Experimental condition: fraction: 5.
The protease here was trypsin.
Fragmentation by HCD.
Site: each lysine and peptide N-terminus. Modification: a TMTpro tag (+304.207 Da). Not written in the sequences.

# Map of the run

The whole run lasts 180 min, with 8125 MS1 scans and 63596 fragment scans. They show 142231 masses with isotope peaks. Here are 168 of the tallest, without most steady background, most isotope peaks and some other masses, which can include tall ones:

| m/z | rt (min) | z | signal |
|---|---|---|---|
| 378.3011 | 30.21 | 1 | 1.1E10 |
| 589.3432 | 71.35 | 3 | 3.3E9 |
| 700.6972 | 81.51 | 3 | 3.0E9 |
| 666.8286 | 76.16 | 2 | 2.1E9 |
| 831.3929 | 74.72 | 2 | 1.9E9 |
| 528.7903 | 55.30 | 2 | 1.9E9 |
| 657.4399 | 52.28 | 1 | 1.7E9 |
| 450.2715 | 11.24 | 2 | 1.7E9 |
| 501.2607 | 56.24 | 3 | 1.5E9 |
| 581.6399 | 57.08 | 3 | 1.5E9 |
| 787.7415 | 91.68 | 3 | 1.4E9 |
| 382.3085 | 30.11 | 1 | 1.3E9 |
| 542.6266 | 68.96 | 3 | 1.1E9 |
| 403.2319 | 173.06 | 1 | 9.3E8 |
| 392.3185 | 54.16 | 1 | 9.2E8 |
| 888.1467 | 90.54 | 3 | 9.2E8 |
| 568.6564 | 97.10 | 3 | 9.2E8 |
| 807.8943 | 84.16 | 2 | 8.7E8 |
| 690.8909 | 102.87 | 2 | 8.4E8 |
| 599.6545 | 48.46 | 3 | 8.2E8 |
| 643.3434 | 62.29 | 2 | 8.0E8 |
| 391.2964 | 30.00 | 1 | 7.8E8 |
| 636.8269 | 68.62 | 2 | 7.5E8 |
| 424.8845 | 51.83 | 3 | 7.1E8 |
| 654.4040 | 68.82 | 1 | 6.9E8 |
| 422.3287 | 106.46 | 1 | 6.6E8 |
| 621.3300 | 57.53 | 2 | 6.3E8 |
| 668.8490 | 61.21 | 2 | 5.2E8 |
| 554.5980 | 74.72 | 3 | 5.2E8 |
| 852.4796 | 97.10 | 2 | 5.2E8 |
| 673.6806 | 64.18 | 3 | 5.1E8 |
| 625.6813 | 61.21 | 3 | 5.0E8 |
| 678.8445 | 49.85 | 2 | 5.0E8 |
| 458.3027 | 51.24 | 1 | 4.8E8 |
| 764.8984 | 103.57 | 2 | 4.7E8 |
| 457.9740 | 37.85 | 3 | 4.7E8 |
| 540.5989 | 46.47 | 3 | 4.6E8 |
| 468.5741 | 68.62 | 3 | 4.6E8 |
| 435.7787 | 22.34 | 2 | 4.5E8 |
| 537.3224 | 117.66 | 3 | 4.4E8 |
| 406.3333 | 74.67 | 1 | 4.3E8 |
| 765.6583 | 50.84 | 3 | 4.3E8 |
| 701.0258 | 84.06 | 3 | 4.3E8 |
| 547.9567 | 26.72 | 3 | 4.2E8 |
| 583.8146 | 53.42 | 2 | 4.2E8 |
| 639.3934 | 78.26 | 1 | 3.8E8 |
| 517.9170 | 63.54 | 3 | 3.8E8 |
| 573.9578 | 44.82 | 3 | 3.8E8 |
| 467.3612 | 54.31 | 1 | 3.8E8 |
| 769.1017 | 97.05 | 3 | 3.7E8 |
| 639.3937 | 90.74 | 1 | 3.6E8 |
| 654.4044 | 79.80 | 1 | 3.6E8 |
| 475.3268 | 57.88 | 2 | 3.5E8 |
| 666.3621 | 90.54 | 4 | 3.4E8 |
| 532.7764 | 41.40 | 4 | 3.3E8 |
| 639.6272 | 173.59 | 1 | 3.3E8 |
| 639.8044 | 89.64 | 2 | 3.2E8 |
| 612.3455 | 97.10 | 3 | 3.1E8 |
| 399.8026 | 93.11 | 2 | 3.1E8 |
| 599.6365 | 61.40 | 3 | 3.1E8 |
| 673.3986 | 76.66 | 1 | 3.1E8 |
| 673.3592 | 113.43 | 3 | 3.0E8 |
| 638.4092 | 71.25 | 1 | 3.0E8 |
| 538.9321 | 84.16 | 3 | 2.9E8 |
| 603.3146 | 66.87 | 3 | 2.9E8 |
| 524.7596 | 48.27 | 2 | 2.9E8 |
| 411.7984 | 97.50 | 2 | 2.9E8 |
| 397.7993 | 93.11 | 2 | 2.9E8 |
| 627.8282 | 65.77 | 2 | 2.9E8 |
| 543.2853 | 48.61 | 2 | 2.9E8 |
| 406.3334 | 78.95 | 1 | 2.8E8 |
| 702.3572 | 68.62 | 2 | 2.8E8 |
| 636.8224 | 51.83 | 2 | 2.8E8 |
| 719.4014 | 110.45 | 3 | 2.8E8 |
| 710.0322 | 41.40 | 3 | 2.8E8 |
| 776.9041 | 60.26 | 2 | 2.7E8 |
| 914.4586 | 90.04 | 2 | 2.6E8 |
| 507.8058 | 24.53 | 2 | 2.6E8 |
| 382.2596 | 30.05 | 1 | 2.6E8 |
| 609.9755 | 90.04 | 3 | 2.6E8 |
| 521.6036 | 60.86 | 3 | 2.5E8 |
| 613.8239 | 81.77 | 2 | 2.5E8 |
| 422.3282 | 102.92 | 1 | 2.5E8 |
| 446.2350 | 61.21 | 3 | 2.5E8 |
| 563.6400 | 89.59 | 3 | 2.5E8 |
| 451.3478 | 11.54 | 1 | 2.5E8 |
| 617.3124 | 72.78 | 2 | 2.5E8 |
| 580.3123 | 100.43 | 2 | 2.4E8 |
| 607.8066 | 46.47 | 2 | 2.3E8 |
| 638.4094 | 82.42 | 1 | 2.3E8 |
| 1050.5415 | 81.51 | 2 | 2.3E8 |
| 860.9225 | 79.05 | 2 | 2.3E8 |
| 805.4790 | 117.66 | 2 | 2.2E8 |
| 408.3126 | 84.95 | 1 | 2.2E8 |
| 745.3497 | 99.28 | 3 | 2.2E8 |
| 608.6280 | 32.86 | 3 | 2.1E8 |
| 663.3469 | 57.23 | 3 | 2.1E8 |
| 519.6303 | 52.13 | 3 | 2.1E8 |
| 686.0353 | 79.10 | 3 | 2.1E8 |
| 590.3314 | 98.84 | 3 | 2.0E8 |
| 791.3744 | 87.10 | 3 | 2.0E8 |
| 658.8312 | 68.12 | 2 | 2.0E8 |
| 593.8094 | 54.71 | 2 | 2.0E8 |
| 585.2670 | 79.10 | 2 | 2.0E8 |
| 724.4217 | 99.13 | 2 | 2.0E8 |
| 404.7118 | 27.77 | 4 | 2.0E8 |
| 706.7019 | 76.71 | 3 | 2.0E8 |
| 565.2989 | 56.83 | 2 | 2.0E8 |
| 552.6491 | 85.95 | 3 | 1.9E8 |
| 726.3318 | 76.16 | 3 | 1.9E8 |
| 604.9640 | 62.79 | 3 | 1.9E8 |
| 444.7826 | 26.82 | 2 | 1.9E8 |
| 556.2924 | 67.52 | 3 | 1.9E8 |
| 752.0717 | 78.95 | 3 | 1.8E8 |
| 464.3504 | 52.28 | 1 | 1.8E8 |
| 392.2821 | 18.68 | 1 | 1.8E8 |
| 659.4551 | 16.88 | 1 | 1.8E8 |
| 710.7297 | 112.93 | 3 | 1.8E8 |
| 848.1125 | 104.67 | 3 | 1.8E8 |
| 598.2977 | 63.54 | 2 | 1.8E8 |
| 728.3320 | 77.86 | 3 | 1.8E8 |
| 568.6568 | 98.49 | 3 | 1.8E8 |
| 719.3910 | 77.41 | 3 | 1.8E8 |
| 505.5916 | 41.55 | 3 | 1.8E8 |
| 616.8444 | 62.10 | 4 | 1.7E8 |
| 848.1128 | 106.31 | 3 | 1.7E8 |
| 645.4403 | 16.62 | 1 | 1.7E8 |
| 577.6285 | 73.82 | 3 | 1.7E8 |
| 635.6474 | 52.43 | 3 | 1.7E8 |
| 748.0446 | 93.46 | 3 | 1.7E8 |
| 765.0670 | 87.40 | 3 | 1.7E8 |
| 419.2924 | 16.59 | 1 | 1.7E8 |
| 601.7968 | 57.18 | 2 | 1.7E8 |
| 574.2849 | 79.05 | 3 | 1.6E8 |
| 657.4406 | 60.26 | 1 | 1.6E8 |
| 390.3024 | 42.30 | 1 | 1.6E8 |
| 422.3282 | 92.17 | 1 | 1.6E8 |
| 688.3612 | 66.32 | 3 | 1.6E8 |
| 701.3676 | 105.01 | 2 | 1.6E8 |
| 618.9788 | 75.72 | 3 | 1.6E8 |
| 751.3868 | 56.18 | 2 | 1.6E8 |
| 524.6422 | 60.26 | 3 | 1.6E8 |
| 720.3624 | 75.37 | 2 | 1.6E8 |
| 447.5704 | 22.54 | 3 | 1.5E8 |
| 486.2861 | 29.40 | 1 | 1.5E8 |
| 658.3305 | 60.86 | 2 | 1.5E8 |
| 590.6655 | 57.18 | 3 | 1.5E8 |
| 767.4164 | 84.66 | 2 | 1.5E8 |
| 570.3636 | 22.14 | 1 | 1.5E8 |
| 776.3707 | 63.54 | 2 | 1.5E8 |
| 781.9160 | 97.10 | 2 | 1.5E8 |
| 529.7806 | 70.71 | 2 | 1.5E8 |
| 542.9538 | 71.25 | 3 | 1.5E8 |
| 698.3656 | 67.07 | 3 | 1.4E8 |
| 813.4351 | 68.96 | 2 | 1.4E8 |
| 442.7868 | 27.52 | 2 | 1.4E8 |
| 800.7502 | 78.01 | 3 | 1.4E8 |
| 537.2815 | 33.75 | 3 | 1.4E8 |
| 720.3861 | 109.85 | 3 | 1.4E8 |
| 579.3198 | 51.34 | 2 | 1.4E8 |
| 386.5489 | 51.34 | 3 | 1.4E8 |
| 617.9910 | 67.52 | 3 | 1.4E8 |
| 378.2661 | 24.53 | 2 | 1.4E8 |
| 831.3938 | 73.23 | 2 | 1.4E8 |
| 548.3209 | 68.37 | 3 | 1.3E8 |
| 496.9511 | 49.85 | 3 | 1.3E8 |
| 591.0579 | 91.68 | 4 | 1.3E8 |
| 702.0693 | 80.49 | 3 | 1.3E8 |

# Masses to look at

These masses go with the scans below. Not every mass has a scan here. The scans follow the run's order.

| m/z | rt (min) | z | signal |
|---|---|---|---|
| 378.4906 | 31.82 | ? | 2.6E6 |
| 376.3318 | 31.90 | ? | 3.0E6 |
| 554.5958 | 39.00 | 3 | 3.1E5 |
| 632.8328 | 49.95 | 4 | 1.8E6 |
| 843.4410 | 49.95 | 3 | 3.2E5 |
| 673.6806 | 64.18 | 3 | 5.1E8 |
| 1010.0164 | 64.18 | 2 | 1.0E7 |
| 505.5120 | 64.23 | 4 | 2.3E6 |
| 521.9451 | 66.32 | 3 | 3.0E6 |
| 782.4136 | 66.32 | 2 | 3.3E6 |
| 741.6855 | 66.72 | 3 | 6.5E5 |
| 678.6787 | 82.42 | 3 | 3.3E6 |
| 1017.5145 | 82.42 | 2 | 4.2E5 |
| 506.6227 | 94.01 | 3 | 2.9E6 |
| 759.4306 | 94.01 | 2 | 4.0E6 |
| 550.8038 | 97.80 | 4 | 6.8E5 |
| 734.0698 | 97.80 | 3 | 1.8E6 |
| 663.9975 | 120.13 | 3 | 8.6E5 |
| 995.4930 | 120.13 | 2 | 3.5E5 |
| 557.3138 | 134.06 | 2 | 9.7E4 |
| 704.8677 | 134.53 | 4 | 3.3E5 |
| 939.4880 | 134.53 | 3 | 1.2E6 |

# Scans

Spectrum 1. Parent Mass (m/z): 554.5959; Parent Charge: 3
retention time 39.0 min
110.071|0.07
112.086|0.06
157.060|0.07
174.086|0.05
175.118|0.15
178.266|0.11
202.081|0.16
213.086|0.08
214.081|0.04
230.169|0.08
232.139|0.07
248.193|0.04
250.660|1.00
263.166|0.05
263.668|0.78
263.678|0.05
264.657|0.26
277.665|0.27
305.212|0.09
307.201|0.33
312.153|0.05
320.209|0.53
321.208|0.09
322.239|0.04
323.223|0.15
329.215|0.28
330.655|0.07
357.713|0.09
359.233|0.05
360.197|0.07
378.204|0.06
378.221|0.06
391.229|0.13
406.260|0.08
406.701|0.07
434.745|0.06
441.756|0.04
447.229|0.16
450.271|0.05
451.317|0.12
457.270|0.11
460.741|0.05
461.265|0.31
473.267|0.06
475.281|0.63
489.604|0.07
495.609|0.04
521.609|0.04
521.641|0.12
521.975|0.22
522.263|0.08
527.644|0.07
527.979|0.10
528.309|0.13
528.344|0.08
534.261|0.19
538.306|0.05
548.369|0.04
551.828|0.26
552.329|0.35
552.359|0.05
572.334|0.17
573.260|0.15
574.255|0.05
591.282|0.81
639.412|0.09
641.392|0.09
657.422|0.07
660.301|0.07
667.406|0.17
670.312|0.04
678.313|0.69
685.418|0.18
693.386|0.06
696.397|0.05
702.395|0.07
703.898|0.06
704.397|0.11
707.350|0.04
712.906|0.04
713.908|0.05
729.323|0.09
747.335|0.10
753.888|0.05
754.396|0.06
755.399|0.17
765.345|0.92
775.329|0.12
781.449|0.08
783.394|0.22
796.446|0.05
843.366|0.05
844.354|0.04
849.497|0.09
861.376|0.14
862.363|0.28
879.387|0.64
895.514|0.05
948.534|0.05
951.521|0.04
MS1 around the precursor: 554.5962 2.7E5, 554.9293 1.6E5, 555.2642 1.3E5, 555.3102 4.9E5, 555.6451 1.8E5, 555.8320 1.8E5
Possible sequences: {"TS(+79.97)PLNSSGSSQGR": "99%"}
Ions assigned: 765.345 (y8), 591.282 (y6), 678.313 (y7), 879.387 (y9), 475.281 (b2-H3PO4), 862.363 (y9-NH3), 783.394 (b4), 534.261 (y5), 685.418 (b4-H3PO4), 572.334 (b3-H3PO4), 755.399 (a4), 447.229 (y4), 175.118 (y1), 573.260 (b2), 861.376 (y9-H2O), 747.335 (y8-H2O), 305.212 (intact tag), 406.260 (b1), 360.197 (y3), 660.301 (y7-H2O), 330.655 (y7-H2O^2+), 232.139 (y2), 112.086 (imm. R-NH3), 574.255 (y6-NH3), 670.312 (b3)

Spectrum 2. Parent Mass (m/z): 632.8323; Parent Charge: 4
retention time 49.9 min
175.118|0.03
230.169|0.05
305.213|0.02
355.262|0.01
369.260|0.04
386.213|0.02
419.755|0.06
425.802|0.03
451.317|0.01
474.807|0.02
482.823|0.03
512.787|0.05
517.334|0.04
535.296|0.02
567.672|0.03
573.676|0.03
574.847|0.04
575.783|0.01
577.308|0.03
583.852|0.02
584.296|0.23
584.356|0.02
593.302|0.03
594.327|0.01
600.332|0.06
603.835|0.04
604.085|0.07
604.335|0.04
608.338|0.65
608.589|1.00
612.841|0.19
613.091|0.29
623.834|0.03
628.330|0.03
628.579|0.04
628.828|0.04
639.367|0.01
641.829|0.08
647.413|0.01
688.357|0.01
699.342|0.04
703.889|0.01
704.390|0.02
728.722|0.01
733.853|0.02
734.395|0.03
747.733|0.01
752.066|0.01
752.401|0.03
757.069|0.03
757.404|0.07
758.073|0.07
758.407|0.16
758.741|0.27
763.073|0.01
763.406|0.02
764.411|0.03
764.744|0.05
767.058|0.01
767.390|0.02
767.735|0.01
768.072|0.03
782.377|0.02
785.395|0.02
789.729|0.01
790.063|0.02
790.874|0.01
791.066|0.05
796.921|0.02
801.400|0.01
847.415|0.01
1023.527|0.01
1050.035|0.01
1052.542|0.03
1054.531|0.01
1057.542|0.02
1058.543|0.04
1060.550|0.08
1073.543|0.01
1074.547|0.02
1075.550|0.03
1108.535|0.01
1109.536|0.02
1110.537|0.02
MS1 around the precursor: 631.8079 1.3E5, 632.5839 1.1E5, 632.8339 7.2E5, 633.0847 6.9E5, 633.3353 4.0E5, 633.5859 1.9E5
Possible sequences: {"KLNS(+79.97)DEEGESSGKR": "99%"}
Ions assigned: 608.589 (precursor-H3PO4^4+ isotope), 608.338 (precursor-H3PO4^4+), 641.829 (y9^2+), 419.755 (y5^2+), 512.787 (y7^2+), 628.579 (precursor-NH3^4+), 369.260 (b1^2+), 699.342 (y10^2+), 574.847 (b5-H3PO4^2+), 628.828 (precursor-NH3^4+ isotope), 517.334 (b4-H3PO4^2+), 628.330 (precursor-H2O^4+), 577.308 (y8^2+), 175.118 (y1), 482.823 (b3^2+), 623.834 (b5^2+), 425.802 (b2^2+), 305.213 (intact tag), 796.921 (b9-H3PO4^2+), 785.395 (b13^3+), 733.853 (y11-H3PO4^2+), 704.390 (b7-H3PO4^2+ isotope), 847.415 (y13-H3PO4^2+), 639.367 (b6-H3PO4^2+), 703.889 (b7-H3PO4^2+), 688.357 (b6^2+), 790.874 (y12-H3PO4^2+), 647.413 (y3-NH3)

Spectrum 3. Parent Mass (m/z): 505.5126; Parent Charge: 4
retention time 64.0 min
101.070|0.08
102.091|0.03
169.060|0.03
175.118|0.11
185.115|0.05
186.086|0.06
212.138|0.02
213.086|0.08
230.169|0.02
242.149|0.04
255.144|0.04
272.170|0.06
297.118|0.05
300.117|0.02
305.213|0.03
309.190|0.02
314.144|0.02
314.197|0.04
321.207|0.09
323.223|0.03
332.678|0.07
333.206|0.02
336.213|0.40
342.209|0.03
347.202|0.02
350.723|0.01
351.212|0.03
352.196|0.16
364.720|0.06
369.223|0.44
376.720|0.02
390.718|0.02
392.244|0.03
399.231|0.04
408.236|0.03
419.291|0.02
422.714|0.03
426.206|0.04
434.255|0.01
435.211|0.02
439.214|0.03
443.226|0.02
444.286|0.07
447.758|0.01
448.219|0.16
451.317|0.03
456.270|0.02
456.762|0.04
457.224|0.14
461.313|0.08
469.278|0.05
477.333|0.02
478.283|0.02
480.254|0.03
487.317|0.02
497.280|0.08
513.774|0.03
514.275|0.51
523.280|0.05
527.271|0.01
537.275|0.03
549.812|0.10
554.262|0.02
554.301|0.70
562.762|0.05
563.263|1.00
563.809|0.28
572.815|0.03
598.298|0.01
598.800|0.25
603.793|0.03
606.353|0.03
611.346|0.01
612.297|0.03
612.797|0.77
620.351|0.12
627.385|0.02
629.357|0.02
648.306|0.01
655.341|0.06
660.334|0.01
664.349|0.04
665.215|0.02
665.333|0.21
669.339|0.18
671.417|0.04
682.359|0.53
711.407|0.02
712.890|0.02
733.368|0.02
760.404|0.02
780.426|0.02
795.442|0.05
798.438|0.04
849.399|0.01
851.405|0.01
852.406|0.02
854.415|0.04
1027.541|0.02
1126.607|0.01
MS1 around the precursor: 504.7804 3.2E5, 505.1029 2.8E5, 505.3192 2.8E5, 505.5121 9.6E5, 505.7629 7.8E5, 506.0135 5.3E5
Possible sequences: {"RPS(+79.97)TSPDVLQGQPPR": "95%"}
Ions assigned: 563.263 (b7^2+), 612.797 (b8^2+), 554.301 (y5), 682.359 (y6), 514.275 (b7-H3PO4^2+), 369.223 (y3), 563.809 (b8-H3PO4^2+), 665.333 (y6-NH3), 669.339 (b9^2+), 448.219 (b5-H2O^2+), 352.196 (y3-NH3), 457.224 (b5^2+), 620.351 (b9-H3PO4^2+), 175.118 (y1), 101.070 (imm. Q), 497.280 (y4), 461.313 (b1), 213.086 (internal-PD), 272.170 (y2), 186.086 (internal-QG), 364.720 (b4-H3PO4^2+), 795.442 (y7), 185.115 (y3^2+), 456.762 (b6-H3PO4^2+), 314.197 (b3-H3PO4^2+), 242.149 (internal-LQ), 255.144 (y2-NH3), 408.236 (b5-H3PO4^2+), 537.275 (y5-NH3), 351.212 (y3-H2O), 603.793 (b8-H2O^2+), 480.254 (y4-NH3), 305.213 (intact tag), 300.117 (internal-SPD), 554.262 (b7-H2O^2+), 733.368 (b10^2+), 665.215 (internal-PS(+79.97)TSPD), 314.144 (internal-QGQ), 712.890 (b11-H3PO4^2+), 627.385 (b3-H3PO4), 1027.541 (b7-H3PO4), 1126.607 (b8-H3PO4), 447.758 (y8^2+), 660.334 (b9-H2O^2+)

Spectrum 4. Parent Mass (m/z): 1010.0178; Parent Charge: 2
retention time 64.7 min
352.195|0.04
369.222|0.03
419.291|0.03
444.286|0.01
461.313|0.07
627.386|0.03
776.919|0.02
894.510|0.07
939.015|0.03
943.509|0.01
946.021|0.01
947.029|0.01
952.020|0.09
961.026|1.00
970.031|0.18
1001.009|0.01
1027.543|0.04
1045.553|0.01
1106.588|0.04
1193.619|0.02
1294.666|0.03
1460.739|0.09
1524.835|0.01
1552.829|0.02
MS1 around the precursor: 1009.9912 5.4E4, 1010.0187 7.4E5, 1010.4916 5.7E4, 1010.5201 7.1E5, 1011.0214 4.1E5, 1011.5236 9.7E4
Possible sequences: {"RPS(+79.97)TSPDVLQGQPPR": "90%"}
Ions assigned: 961.026 (precursor-H3PO4^2+), 1460.739 (y14-H3PO4), 894.510 (y8), 461.313 (b1), 1027.543 (b7-H3PO4), 1106.588 (y10), 352.195 (y3-NH3), 1294.666 (y12), 627.386 (b3-H3PO4), 369.222 (y3), 1552.829 (b12-H3PO4), 776.919 (b12-H3PO4^2+), 1193.619 (y11), 1001.009 (precursor-H2O^2+)

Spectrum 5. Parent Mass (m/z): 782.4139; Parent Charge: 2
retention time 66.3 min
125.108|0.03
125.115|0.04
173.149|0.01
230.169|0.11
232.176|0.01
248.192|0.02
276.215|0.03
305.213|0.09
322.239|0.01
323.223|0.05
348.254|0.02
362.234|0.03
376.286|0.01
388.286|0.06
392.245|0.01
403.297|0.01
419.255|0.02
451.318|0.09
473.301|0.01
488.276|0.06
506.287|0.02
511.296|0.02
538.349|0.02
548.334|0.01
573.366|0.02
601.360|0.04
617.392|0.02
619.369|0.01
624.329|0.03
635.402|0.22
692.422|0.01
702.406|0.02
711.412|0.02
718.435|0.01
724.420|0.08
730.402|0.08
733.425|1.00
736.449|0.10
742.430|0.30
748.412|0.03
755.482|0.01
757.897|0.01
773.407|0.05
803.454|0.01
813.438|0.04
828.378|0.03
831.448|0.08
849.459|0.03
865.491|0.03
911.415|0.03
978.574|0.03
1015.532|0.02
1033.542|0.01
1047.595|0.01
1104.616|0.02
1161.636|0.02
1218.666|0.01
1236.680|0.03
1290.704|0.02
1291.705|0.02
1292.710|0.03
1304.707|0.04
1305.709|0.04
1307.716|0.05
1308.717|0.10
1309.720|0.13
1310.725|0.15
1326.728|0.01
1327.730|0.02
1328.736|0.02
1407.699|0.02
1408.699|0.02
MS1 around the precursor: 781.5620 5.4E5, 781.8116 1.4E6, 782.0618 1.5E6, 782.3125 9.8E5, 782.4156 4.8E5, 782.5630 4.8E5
Possible sequences: {"GGS(+79.97)LETPSK": "95%"}
Ions assigned: 733.425 (precursor-H3PO4^2+), 635.402 (y3), 736.449 (y4), 451.318 (y1), 305.213 (intact tag), 831.448 (b6-H3PO4), 730.402 (b5-H3PO4), 488.276 (b3-H3PO4), 773.407 (precursor-H2O^2+), 601.360 (b4-H3PO4), 911.415 (b6-H2O), 865.491 (y5), 978.574 (y6), 828.378 (b5), 362.234 (b1), 538.349 (y2), 419.255 (b2), 1104.616 (y8-H3PO4), 1015.532 (b8-H3PO4), 617.392 (y3-H2O), 1047.595 (y7-H3PO4), 718.435 (y4-H2O)

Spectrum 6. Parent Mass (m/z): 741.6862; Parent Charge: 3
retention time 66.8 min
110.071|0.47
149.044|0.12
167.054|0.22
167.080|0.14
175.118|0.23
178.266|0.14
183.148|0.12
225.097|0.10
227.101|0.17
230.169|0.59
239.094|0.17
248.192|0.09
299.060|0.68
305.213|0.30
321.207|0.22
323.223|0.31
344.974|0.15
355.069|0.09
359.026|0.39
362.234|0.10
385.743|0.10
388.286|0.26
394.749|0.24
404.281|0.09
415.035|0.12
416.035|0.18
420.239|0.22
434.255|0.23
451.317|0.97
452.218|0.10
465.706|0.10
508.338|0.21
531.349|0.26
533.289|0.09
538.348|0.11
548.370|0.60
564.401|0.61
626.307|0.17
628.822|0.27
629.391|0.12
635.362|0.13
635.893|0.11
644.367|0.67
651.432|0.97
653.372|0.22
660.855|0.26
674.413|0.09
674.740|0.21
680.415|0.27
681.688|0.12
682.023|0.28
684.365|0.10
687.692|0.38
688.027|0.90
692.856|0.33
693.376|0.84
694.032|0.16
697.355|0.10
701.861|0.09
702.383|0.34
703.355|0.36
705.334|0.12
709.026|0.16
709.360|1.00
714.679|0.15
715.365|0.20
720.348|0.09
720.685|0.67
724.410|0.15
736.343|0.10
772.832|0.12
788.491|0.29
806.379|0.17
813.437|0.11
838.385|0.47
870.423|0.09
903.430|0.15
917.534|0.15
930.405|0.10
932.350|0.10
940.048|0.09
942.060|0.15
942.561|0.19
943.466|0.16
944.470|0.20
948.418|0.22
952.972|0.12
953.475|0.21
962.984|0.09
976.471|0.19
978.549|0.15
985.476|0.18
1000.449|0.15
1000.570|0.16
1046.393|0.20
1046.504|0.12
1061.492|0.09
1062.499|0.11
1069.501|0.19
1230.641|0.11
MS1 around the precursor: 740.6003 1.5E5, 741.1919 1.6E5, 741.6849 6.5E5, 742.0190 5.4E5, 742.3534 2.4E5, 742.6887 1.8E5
Possible sequences: {"ES(+79.97)SDENLM(+15.99)EHSLK": "55%", "ESS(+79.97)DENLM(+15.99)EHSLK": "40%"}
Ions assigned, taking the likeliest candidate: 651.432 (y3), 451.317 (y1), 564.401 (y2), 110.071 (imm. H), 305.213 (intact tag), 788.491 (y4), 394.749 (y4^2+), 434.255 (b1), 948.418 (b6-H3PO4), 1046.393 (b6), 709.026 (precursor-H3PO4^3+), 1000.570 (y6-CH4SO), 917.534 (y5), 705.334 (b4-H3PO4), 1062.499 (b7-H3PO4 isotope), 932.350 (b5), 385.743 (y4-H2O^2+), 701.861 (y9-H2O^2+), 1061.492 (b7-H3PO4), 720.348 (precursor-CH4SO^3+)

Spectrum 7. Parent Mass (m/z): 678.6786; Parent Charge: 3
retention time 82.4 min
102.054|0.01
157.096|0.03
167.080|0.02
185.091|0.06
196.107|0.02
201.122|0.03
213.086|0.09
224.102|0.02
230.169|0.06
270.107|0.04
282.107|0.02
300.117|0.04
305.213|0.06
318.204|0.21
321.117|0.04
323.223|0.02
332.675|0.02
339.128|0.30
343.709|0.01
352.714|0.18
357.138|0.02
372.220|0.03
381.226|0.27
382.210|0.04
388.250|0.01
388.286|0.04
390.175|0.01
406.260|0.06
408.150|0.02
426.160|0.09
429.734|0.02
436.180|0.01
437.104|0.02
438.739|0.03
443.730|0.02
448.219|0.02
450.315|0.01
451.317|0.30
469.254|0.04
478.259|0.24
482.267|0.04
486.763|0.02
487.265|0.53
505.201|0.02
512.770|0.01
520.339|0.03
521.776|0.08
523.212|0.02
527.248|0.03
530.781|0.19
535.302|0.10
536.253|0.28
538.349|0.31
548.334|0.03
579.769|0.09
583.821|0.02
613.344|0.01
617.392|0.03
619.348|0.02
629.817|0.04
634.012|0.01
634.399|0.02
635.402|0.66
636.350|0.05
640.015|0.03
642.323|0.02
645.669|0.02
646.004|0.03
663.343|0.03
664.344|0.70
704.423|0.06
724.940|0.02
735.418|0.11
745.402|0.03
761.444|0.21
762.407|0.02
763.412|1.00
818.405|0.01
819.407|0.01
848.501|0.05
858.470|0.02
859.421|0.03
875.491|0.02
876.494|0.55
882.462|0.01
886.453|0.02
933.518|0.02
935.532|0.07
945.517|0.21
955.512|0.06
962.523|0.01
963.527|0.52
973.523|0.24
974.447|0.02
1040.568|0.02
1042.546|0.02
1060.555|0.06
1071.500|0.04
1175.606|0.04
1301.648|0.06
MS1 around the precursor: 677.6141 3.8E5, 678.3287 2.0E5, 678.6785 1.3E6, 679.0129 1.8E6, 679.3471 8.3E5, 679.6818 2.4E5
Possible sequences: {"TEEVLSPDGS(+79.97)PSK": "99%"}
Ions assigned: 763.412 (b4), 664.344 (b3), 635.402 (y3), 876.494 (b5), 487.265 (y7-H3PO4^2+), 963.527 (b6), 538.349 (y2), 451.317 (y1), 536.253 (y7^2+), 381.226 (y5-H3PO4^2+), 973.523 (y7-H3PO4), 945.517 (b6-H2O), 318.204 (y3^2+), 761.444 (y5-H3PO4), 530.781 (y8-H3PO4^2+), 352.714 (y4-H3PO4^2+), 735.418 (a4), 535.302 (b2), 213.086 (internal-PD), 579.769 (y8^2+), 935.532 (a6), 704.423 (y4-H3PO4), 305.213 (intact tag), 1301.648 (b10-H3PO4), 185.091 (internal-SP), 406.260 (b1), 1060.555 (y8-H3PO4), 636.350 (a3), 848.501 (a5), 1175.606 (b8), 270.107 (internal-PDG), 1071.500 (y7), 300.117 (internal-SPD), 157.096 (internal-SP-CO), 527.248 (y7-H2O^2+), 520.339 (y2-H2O), 438.739 (y6-H3PO4^2+), 859.421 (y5), 201.122 (internal-LS), 617.392 (y3-H2O), 745.402 (b4-H2O), 437.104 (internal-PDGS(+79.97)), 974.447 (y6), 357.138 (internal-SPDG), 167.080 (internal-SP-H2O), 282.107 (internal-SPD-H2O), 102.054 (imm. E)

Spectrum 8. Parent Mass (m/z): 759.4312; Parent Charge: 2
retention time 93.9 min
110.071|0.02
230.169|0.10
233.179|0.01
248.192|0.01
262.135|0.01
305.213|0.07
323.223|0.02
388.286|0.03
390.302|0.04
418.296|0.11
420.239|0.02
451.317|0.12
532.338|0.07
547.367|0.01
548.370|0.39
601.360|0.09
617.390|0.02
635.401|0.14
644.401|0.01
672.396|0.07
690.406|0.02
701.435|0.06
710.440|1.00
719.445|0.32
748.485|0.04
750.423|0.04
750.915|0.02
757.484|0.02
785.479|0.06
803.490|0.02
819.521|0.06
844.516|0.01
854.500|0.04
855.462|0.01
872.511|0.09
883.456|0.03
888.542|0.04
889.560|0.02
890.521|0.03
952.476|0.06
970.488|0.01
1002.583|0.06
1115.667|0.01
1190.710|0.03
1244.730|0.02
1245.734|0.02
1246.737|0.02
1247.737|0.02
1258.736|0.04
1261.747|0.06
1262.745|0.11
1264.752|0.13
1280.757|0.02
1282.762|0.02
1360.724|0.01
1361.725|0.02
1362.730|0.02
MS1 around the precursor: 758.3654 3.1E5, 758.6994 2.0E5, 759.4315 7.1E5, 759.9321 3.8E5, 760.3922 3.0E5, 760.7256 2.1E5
Possible sequences: {"LNS(+79.97)ALSPK": "99%"}
Ions assigned: 710.440 (precursor-H3PO4^2+), 548.370 (y2), 635.401 (y3), 451.317 (y1), 418.296 (b1), 872.511 (b6-H3PO4), 601.360 (b3-H3PO4), 305.213 (intact tag), 672.396 (b4-H3PO4), 532.338 (b2), 785.479 (b5-H3PO4), 819.521 (y5), 1002.583 (y7-H3PO4), 952.476 (b6-H2O), 748.485 (y4), 390.302 (a1), 750.423 (precursor-H2O^2+), 888.542 (y6-H3PO4), 883.456 (b5), 617.390 (y3-H2O), 750.915 (precursor-NH3^2+), 855.462 (a5), 970.488 (b6)

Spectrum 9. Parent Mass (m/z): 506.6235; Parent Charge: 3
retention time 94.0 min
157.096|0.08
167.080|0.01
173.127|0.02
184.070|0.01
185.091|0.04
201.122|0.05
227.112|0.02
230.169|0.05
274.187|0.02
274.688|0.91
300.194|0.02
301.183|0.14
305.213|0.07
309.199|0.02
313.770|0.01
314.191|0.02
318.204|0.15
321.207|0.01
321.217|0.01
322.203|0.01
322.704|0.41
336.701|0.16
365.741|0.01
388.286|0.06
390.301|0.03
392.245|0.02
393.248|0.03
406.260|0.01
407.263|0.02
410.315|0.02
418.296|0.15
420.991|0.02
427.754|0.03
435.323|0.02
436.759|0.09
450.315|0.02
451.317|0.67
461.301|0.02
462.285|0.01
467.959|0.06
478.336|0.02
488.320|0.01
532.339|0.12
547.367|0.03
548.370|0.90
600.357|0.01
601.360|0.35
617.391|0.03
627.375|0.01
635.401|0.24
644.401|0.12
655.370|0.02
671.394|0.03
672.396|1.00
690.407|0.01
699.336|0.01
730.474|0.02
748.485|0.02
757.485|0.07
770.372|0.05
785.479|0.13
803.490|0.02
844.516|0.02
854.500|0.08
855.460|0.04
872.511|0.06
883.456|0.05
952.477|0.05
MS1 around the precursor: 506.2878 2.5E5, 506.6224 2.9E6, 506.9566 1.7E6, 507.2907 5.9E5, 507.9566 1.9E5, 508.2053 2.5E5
The same neutral mass as scan 8, in a different charge state and at about the same time. Recurring here: scan 8's b1, b2, b5, y1, y2, y3 and y4.
Possible sequences: {"LNS(+79.97)ALSPK": "99%"}
Ions assigned: 672.396 (b4-H3PO4), 274.688 (y2^2+), 548.370 (y2), 451.317 (y1), 601.360 (b3-H3PO4), 635.401 (y3), 318.204 (y3^2+), 418.296 (b1), 785.479 (b5-H3PO4), 532.339 (b2), 157.096 (internal-SP-CO), 305.213 (intact tag), 872.511 (b6-H3PO4), 883.456 (b5), 952.477 (b6-H2O), 770.372 (b4), 201.122 (internal-LS), 185.091 (internal-SP), 855.460 (a5), 617.391 (y3-H2O), 390.301 (a1), 173.127 (internal-LS-CO), 309.199 (y3-H2O^2+), 730.474 (y4-H2O), 748.485 (y4), 699.336 (b3), 167.080 (internal-SP-H2O), 365.741 (y4-H2O^2+)

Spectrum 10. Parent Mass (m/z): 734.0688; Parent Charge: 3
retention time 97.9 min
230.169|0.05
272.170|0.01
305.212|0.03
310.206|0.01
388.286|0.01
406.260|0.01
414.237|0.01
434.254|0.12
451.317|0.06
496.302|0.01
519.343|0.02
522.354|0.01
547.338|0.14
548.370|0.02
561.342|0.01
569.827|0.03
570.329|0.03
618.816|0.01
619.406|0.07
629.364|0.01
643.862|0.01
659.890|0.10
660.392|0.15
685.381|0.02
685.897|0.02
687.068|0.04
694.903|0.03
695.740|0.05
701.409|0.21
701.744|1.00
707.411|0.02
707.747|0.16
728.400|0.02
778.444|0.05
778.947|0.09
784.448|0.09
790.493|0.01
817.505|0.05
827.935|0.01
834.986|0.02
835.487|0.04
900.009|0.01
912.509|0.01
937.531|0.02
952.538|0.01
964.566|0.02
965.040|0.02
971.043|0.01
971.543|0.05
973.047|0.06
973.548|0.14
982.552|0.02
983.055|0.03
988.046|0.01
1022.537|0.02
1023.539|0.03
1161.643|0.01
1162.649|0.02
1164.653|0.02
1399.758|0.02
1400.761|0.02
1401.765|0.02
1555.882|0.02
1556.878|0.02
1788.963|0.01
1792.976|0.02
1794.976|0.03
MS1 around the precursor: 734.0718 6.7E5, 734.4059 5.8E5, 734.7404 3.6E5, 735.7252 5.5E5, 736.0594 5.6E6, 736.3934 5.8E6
Possible sequences: {"EIPAS(+79.97)PTRFPTPAK": "99%"}
Ions assigned: 701.409 (precursor-H3PO4^3+), 660.392 (y9^2+ isotope), 547.338 (b2), 434.254 (b1), 659.890 (y9^2+), 784.448 (b5-H3PO4), 619.406 (y3), 451.317 (y1), 778.444 (y12-H3PO4^2+), 817.505 (y5), 570.329 (b8-H3PO4^2+ isotope), 305.212 (intact tag), 569.827 (b8-H3PO4^2+), 1556.878 (y12-H3PO4 isotope), 964.566 (y6), 982.552 (b7-H3PO4), 519.343 (a2), 1555.882 (y12-H3PO4), 834.986 (y13-H3PO4^2+), 522.354 (y2), 406.260 (a1), 310.206 (y3^2+), 618.816 (b8^2+)

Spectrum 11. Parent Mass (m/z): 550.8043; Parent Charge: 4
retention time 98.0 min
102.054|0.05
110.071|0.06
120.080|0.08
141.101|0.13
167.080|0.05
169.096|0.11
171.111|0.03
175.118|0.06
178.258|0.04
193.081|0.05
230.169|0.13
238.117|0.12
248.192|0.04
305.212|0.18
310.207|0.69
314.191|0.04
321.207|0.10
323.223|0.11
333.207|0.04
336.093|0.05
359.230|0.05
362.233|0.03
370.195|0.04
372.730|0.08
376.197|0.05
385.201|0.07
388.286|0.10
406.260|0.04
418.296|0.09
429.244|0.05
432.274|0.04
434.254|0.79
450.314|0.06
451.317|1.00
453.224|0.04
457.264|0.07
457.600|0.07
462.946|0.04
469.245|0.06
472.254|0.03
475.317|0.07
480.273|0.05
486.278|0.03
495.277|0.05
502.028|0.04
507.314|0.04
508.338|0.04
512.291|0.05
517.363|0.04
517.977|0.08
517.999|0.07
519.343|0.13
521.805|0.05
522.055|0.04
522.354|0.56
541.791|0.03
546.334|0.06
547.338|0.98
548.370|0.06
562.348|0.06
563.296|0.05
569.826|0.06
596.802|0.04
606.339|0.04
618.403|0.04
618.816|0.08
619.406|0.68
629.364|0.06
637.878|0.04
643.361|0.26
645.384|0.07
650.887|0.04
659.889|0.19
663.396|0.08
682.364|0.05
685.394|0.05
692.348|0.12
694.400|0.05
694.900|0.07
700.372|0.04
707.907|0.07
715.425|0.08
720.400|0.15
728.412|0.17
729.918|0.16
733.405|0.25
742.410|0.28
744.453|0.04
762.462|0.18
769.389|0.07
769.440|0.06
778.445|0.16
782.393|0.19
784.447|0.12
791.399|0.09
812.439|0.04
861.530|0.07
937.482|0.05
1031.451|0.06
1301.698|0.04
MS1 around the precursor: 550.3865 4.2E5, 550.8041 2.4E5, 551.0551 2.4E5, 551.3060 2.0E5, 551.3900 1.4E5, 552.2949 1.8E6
The same neutral mass as scan 10, in a different charge state and at about the same time. The peaks in common include that scan's b1, b2, b8^2+, y1, y2, y3, y3^2+ and y9^2+.
Possible sequences: {"EIPAS(+79.97)PTRFPTPAK": "95%"}
Ions assigned: 451.317 (y1), 547.338 (b2), 434.254 (b1), 310.207 (y3^2+), 619.406 (y3), 522.354 (y2), 742.410 (b11-H3PO4^2+), 643.361 (b9-H3PO4^2+), 659.889 (y9^2+), 782.393 (b11-H2O^2+), 305.212 (intact tag), 729.918 (y11-H3PO4^2+), 778.445 (y12-H3PO4^2+), 519.343 (a2), 141.101 (internal-PA-CO), 784.447 (b5-H3PO4), 692.348 (b9^2+), 169.096 (internal-PA), 791.399 (b11^2+), 120.080 (imm. F), 618.816 (b8^2+), 715.425 (b4), 694.900 (y10-H3PO4^2+ isotope), 569.826 (b8-H3PO4^2+), 694.400 (y10-H3PO4^2+), 336.093 (internal-PAS(+79.97)), 102.054 (imm. E), 700.372 (internal-PTRFPT), 650.887 (y9-H2O^2+), 406.260 (a1)

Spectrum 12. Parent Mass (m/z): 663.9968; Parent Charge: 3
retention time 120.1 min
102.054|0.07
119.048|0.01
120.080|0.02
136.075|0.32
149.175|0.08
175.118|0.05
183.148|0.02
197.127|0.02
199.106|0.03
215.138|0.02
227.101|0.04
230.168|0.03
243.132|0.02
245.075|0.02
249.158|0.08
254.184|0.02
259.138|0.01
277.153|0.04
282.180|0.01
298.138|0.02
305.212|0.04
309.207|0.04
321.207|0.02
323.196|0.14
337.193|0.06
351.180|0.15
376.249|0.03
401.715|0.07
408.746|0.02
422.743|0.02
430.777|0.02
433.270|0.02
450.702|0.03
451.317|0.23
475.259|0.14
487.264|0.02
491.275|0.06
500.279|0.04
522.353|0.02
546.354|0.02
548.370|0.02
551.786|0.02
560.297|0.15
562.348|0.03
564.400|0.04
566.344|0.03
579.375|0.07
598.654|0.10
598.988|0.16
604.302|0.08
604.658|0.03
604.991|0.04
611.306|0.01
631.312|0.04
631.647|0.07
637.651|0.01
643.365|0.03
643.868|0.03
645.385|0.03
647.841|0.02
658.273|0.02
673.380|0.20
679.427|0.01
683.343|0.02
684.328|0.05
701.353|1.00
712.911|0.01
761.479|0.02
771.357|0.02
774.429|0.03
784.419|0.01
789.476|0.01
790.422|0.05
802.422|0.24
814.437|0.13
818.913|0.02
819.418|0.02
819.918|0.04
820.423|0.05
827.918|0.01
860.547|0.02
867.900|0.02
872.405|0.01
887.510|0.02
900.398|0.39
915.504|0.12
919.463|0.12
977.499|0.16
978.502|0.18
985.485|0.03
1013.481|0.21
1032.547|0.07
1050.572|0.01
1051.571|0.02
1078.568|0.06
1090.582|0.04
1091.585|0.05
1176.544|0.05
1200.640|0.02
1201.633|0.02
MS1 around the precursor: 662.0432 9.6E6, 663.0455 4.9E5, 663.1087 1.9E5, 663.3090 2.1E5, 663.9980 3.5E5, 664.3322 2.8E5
Possible sequences: {"ADS(+79.97)IEIYIPEAQTR": "99%"}
Ions assigned: 701.353 (y6), 900.398 (b5), 136.075 (imm. Y), 802.422 (b5-H3PO4), 1013.481 (b6), 673.380 (b4-H3PO4), 978.502 (y8 isotope), 977.499 (y8), 351.180 (y6^2+), 560.297 (b3-H3PO4), 475.259 (y4), 814.437 (y7), 915.504 (b6-H3PO4), 249.158 (internal-IY-CO), 604.302 (y5), 102.054 (imm. E), 1078.568 (b7-H3PO4), 491.275 (b2), 1176.544 (b7), 175.118 (y1), 684.328 (y6-NH3), 1091.585 (y9 isotope), 305.212 (intact tag), 1090.582 (y9), 227.101 (internal-PE), 277.153 (internal-IY), 376.249 (b1), 985.485 (a6), 199.106 (internal-PE-CO), 658.273 (b3), 298.138 (internal-PEA), 771.357 (b4), 215.138 (internal-IE-CO), 683.343 (y6-H2O), 243.132 (internal-IE), 259.138 (y2-NH3), 872.405 (a5)

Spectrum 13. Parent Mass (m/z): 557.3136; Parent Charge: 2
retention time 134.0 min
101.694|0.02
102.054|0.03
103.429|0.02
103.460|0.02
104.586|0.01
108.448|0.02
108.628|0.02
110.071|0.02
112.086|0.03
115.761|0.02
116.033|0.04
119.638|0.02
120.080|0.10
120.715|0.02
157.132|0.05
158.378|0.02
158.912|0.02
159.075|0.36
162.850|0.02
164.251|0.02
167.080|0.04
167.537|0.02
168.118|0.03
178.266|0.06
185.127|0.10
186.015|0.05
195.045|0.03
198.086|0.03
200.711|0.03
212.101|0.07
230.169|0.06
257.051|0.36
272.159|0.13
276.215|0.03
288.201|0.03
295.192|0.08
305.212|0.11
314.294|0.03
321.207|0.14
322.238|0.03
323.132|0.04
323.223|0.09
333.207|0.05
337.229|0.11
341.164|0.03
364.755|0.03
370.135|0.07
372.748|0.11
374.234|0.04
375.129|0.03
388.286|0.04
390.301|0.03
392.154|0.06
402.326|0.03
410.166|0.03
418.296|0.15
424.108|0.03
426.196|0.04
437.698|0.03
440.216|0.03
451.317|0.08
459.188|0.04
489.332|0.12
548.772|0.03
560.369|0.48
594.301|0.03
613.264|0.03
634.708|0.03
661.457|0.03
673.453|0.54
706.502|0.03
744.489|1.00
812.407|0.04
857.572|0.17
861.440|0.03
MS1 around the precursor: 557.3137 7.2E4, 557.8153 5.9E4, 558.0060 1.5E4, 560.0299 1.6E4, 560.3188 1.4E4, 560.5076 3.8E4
Possible sequences: {"LAALALAS(+79.97)": "99%"}
Ions assigned: 744.489 (b5), 673.453 (b4), 560.369 (b3), 159.075 (y2-H3PO4), 257.051 (y2), 857.572 (b6), 418.296 (b1), 272.159 (y3-H3PO4), 489.332 (b2), 305.212 (intact tag), 185.127 (internal-AL), 370.135 (y3), 186.015 (y1), 157.132 (internal-AL-CO), 390.301 (a1)

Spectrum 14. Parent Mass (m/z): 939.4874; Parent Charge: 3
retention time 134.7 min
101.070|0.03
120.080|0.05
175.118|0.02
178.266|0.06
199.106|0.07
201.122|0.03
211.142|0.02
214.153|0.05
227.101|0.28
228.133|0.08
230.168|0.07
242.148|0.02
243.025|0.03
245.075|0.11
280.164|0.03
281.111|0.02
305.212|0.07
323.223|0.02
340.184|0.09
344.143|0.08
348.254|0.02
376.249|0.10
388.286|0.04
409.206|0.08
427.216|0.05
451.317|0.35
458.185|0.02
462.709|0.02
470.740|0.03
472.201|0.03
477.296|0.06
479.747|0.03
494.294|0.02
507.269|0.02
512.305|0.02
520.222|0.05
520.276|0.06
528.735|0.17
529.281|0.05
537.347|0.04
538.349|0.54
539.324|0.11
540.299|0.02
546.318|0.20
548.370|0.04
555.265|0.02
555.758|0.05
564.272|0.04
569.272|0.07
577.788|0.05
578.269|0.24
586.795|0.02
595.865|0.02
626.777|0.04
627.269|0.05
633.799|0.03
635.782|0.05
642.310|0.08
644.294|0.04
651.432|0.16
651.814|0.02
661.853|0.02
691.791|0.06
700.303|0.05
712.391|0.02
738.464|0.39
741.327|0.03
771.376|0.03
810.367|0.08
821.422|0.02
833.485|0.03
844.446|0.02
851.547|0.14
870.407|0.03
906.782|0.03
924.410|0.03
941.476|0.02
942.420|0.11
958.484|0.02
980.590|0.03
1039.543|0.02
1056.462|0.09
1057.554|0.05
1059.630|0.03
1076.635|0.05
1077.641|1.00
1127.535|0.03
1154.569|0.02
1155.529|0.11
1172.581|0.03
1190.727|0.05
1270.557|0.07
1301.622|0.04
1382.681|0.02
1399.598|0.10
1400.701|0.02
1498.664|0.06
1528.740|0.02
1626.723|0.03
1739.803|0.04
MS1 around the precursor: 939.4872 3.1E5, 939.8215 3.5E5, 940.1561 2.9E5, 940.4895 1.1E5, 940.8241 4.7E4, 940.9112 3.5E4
Possible sequences: {"ATS(+79.97)PSNNVDEVQIPEISLSK": "99%"}
Ions assigned: 1077.641 (y7), 538.349 (y2), 738.464 (y4), 451.317 (y1), 227.101 (internal-PE), 546.318 (b3-H3PO4), 651.432 (y3), 851.547 (y5), 1155.529 (b8), 539.324 (y7^2+), 942.420 (b6), 245.075 (internal-DE), 376.249 (b1), 1399.598 (b10), 1056.462 (b7), 340.184 (internal-IPE), 228.133 (internal-VQ), 344.143 (internal-VDE), 810.367 (b5-H2O), 305.212 (intact tag), 1270.557 (b9), 199.106 (internal-PE-CO), 477.296 (b2), 1498.664 (b11), 1190.727 (y8), 627.269 (internal-PSNNVD), 1057.554 (b8-H3PO4), 214.153 (internal-QI-CO), 427.216 (internal-PEIS), 1301.622 (b10-H3PO4), 644.294 (b3), 1739.803 (b13), 1059.630 (y7-H2O), 1626.723 (b12), 101.070 (imm. Q), 201.122 (internal-IS), 472.201 (internal-DEVQ), 1172.581 (b9-H3PO4), 980.590 (y6), 924.410 (b6-H2O), 1127.535 (a8), 844.446 (b6-H3PO4), 958.484 (b7-H3PO4), 242.148 (internal-QI), 211.142 (internal-IP), 1528.740 (b12-H3PO4), 458.185 (internal-NVDE), 540.299 (internal-PEISL), 1400.701 (b11-H3PO4), 595.865 (y8^2+), 348.254 (a1)

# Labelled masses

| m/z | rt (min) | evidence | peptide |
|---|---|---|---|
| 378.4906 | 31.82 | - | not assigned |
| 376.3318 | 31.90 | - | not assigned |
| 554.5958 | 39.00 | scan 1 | TS(+79.97)PLNSSGSSQGR |
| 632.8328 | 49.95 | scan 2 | KLNS(+79.97)DEEGESSGKR |
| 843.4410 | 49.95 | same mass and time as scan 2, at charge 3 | KLNS(+79.97)DEEGESSGKR |
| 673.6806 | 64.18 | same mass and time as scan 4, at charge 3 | RPS(+79.97)TSPDVLQGQPPR |
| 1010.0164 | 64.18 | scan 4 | RPS(+79.97)TSPDVLQGQPPR |
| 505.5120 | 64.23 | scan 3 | RPS(+79.97)TSPDVLQGQPPR |
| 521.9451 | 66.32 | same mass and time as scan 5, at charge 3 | GGS(+79.97)LETPSK |
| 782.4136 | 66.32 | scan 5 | GGS(+79.97)LETPSK |
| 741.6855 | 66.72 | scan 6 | ES(+79.97)SDENLM(+15.99)EHSLK (site uncertain) |
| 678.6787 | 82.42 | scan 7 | TEEVLSPDGS(+79.97)PSK |
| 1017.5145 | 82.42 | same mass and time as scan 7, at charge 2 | TEEVLSPDGS(+79.97)PSK |
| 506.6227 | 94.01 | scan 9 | LNS(+79.97)ALSPK |
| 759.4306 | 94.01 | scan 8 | LNS(+79.97)ALSPK |
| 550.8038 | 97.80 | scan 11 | EIPAS(+79.97)PTRFPTPAK |
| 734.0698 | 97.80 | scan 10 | EIPAS(+79.97)PTRFPTPAK |
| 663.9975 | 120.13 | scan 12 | ADS(+79.97)IEIYIPEAQTR |
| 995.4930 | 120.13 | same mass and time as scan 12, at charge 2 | ADS(+79.97)IEIYIPEAQTR |
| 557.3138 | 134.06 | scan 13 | LAALALAS(+79.97) |
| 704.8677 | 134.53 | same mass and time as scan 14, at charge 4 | ATS(+79.97)PSNNVDEVQIPEISLSK |
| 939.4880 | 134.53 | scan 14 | ATS(+79.97)PSNNVDEVQIPEISLSK |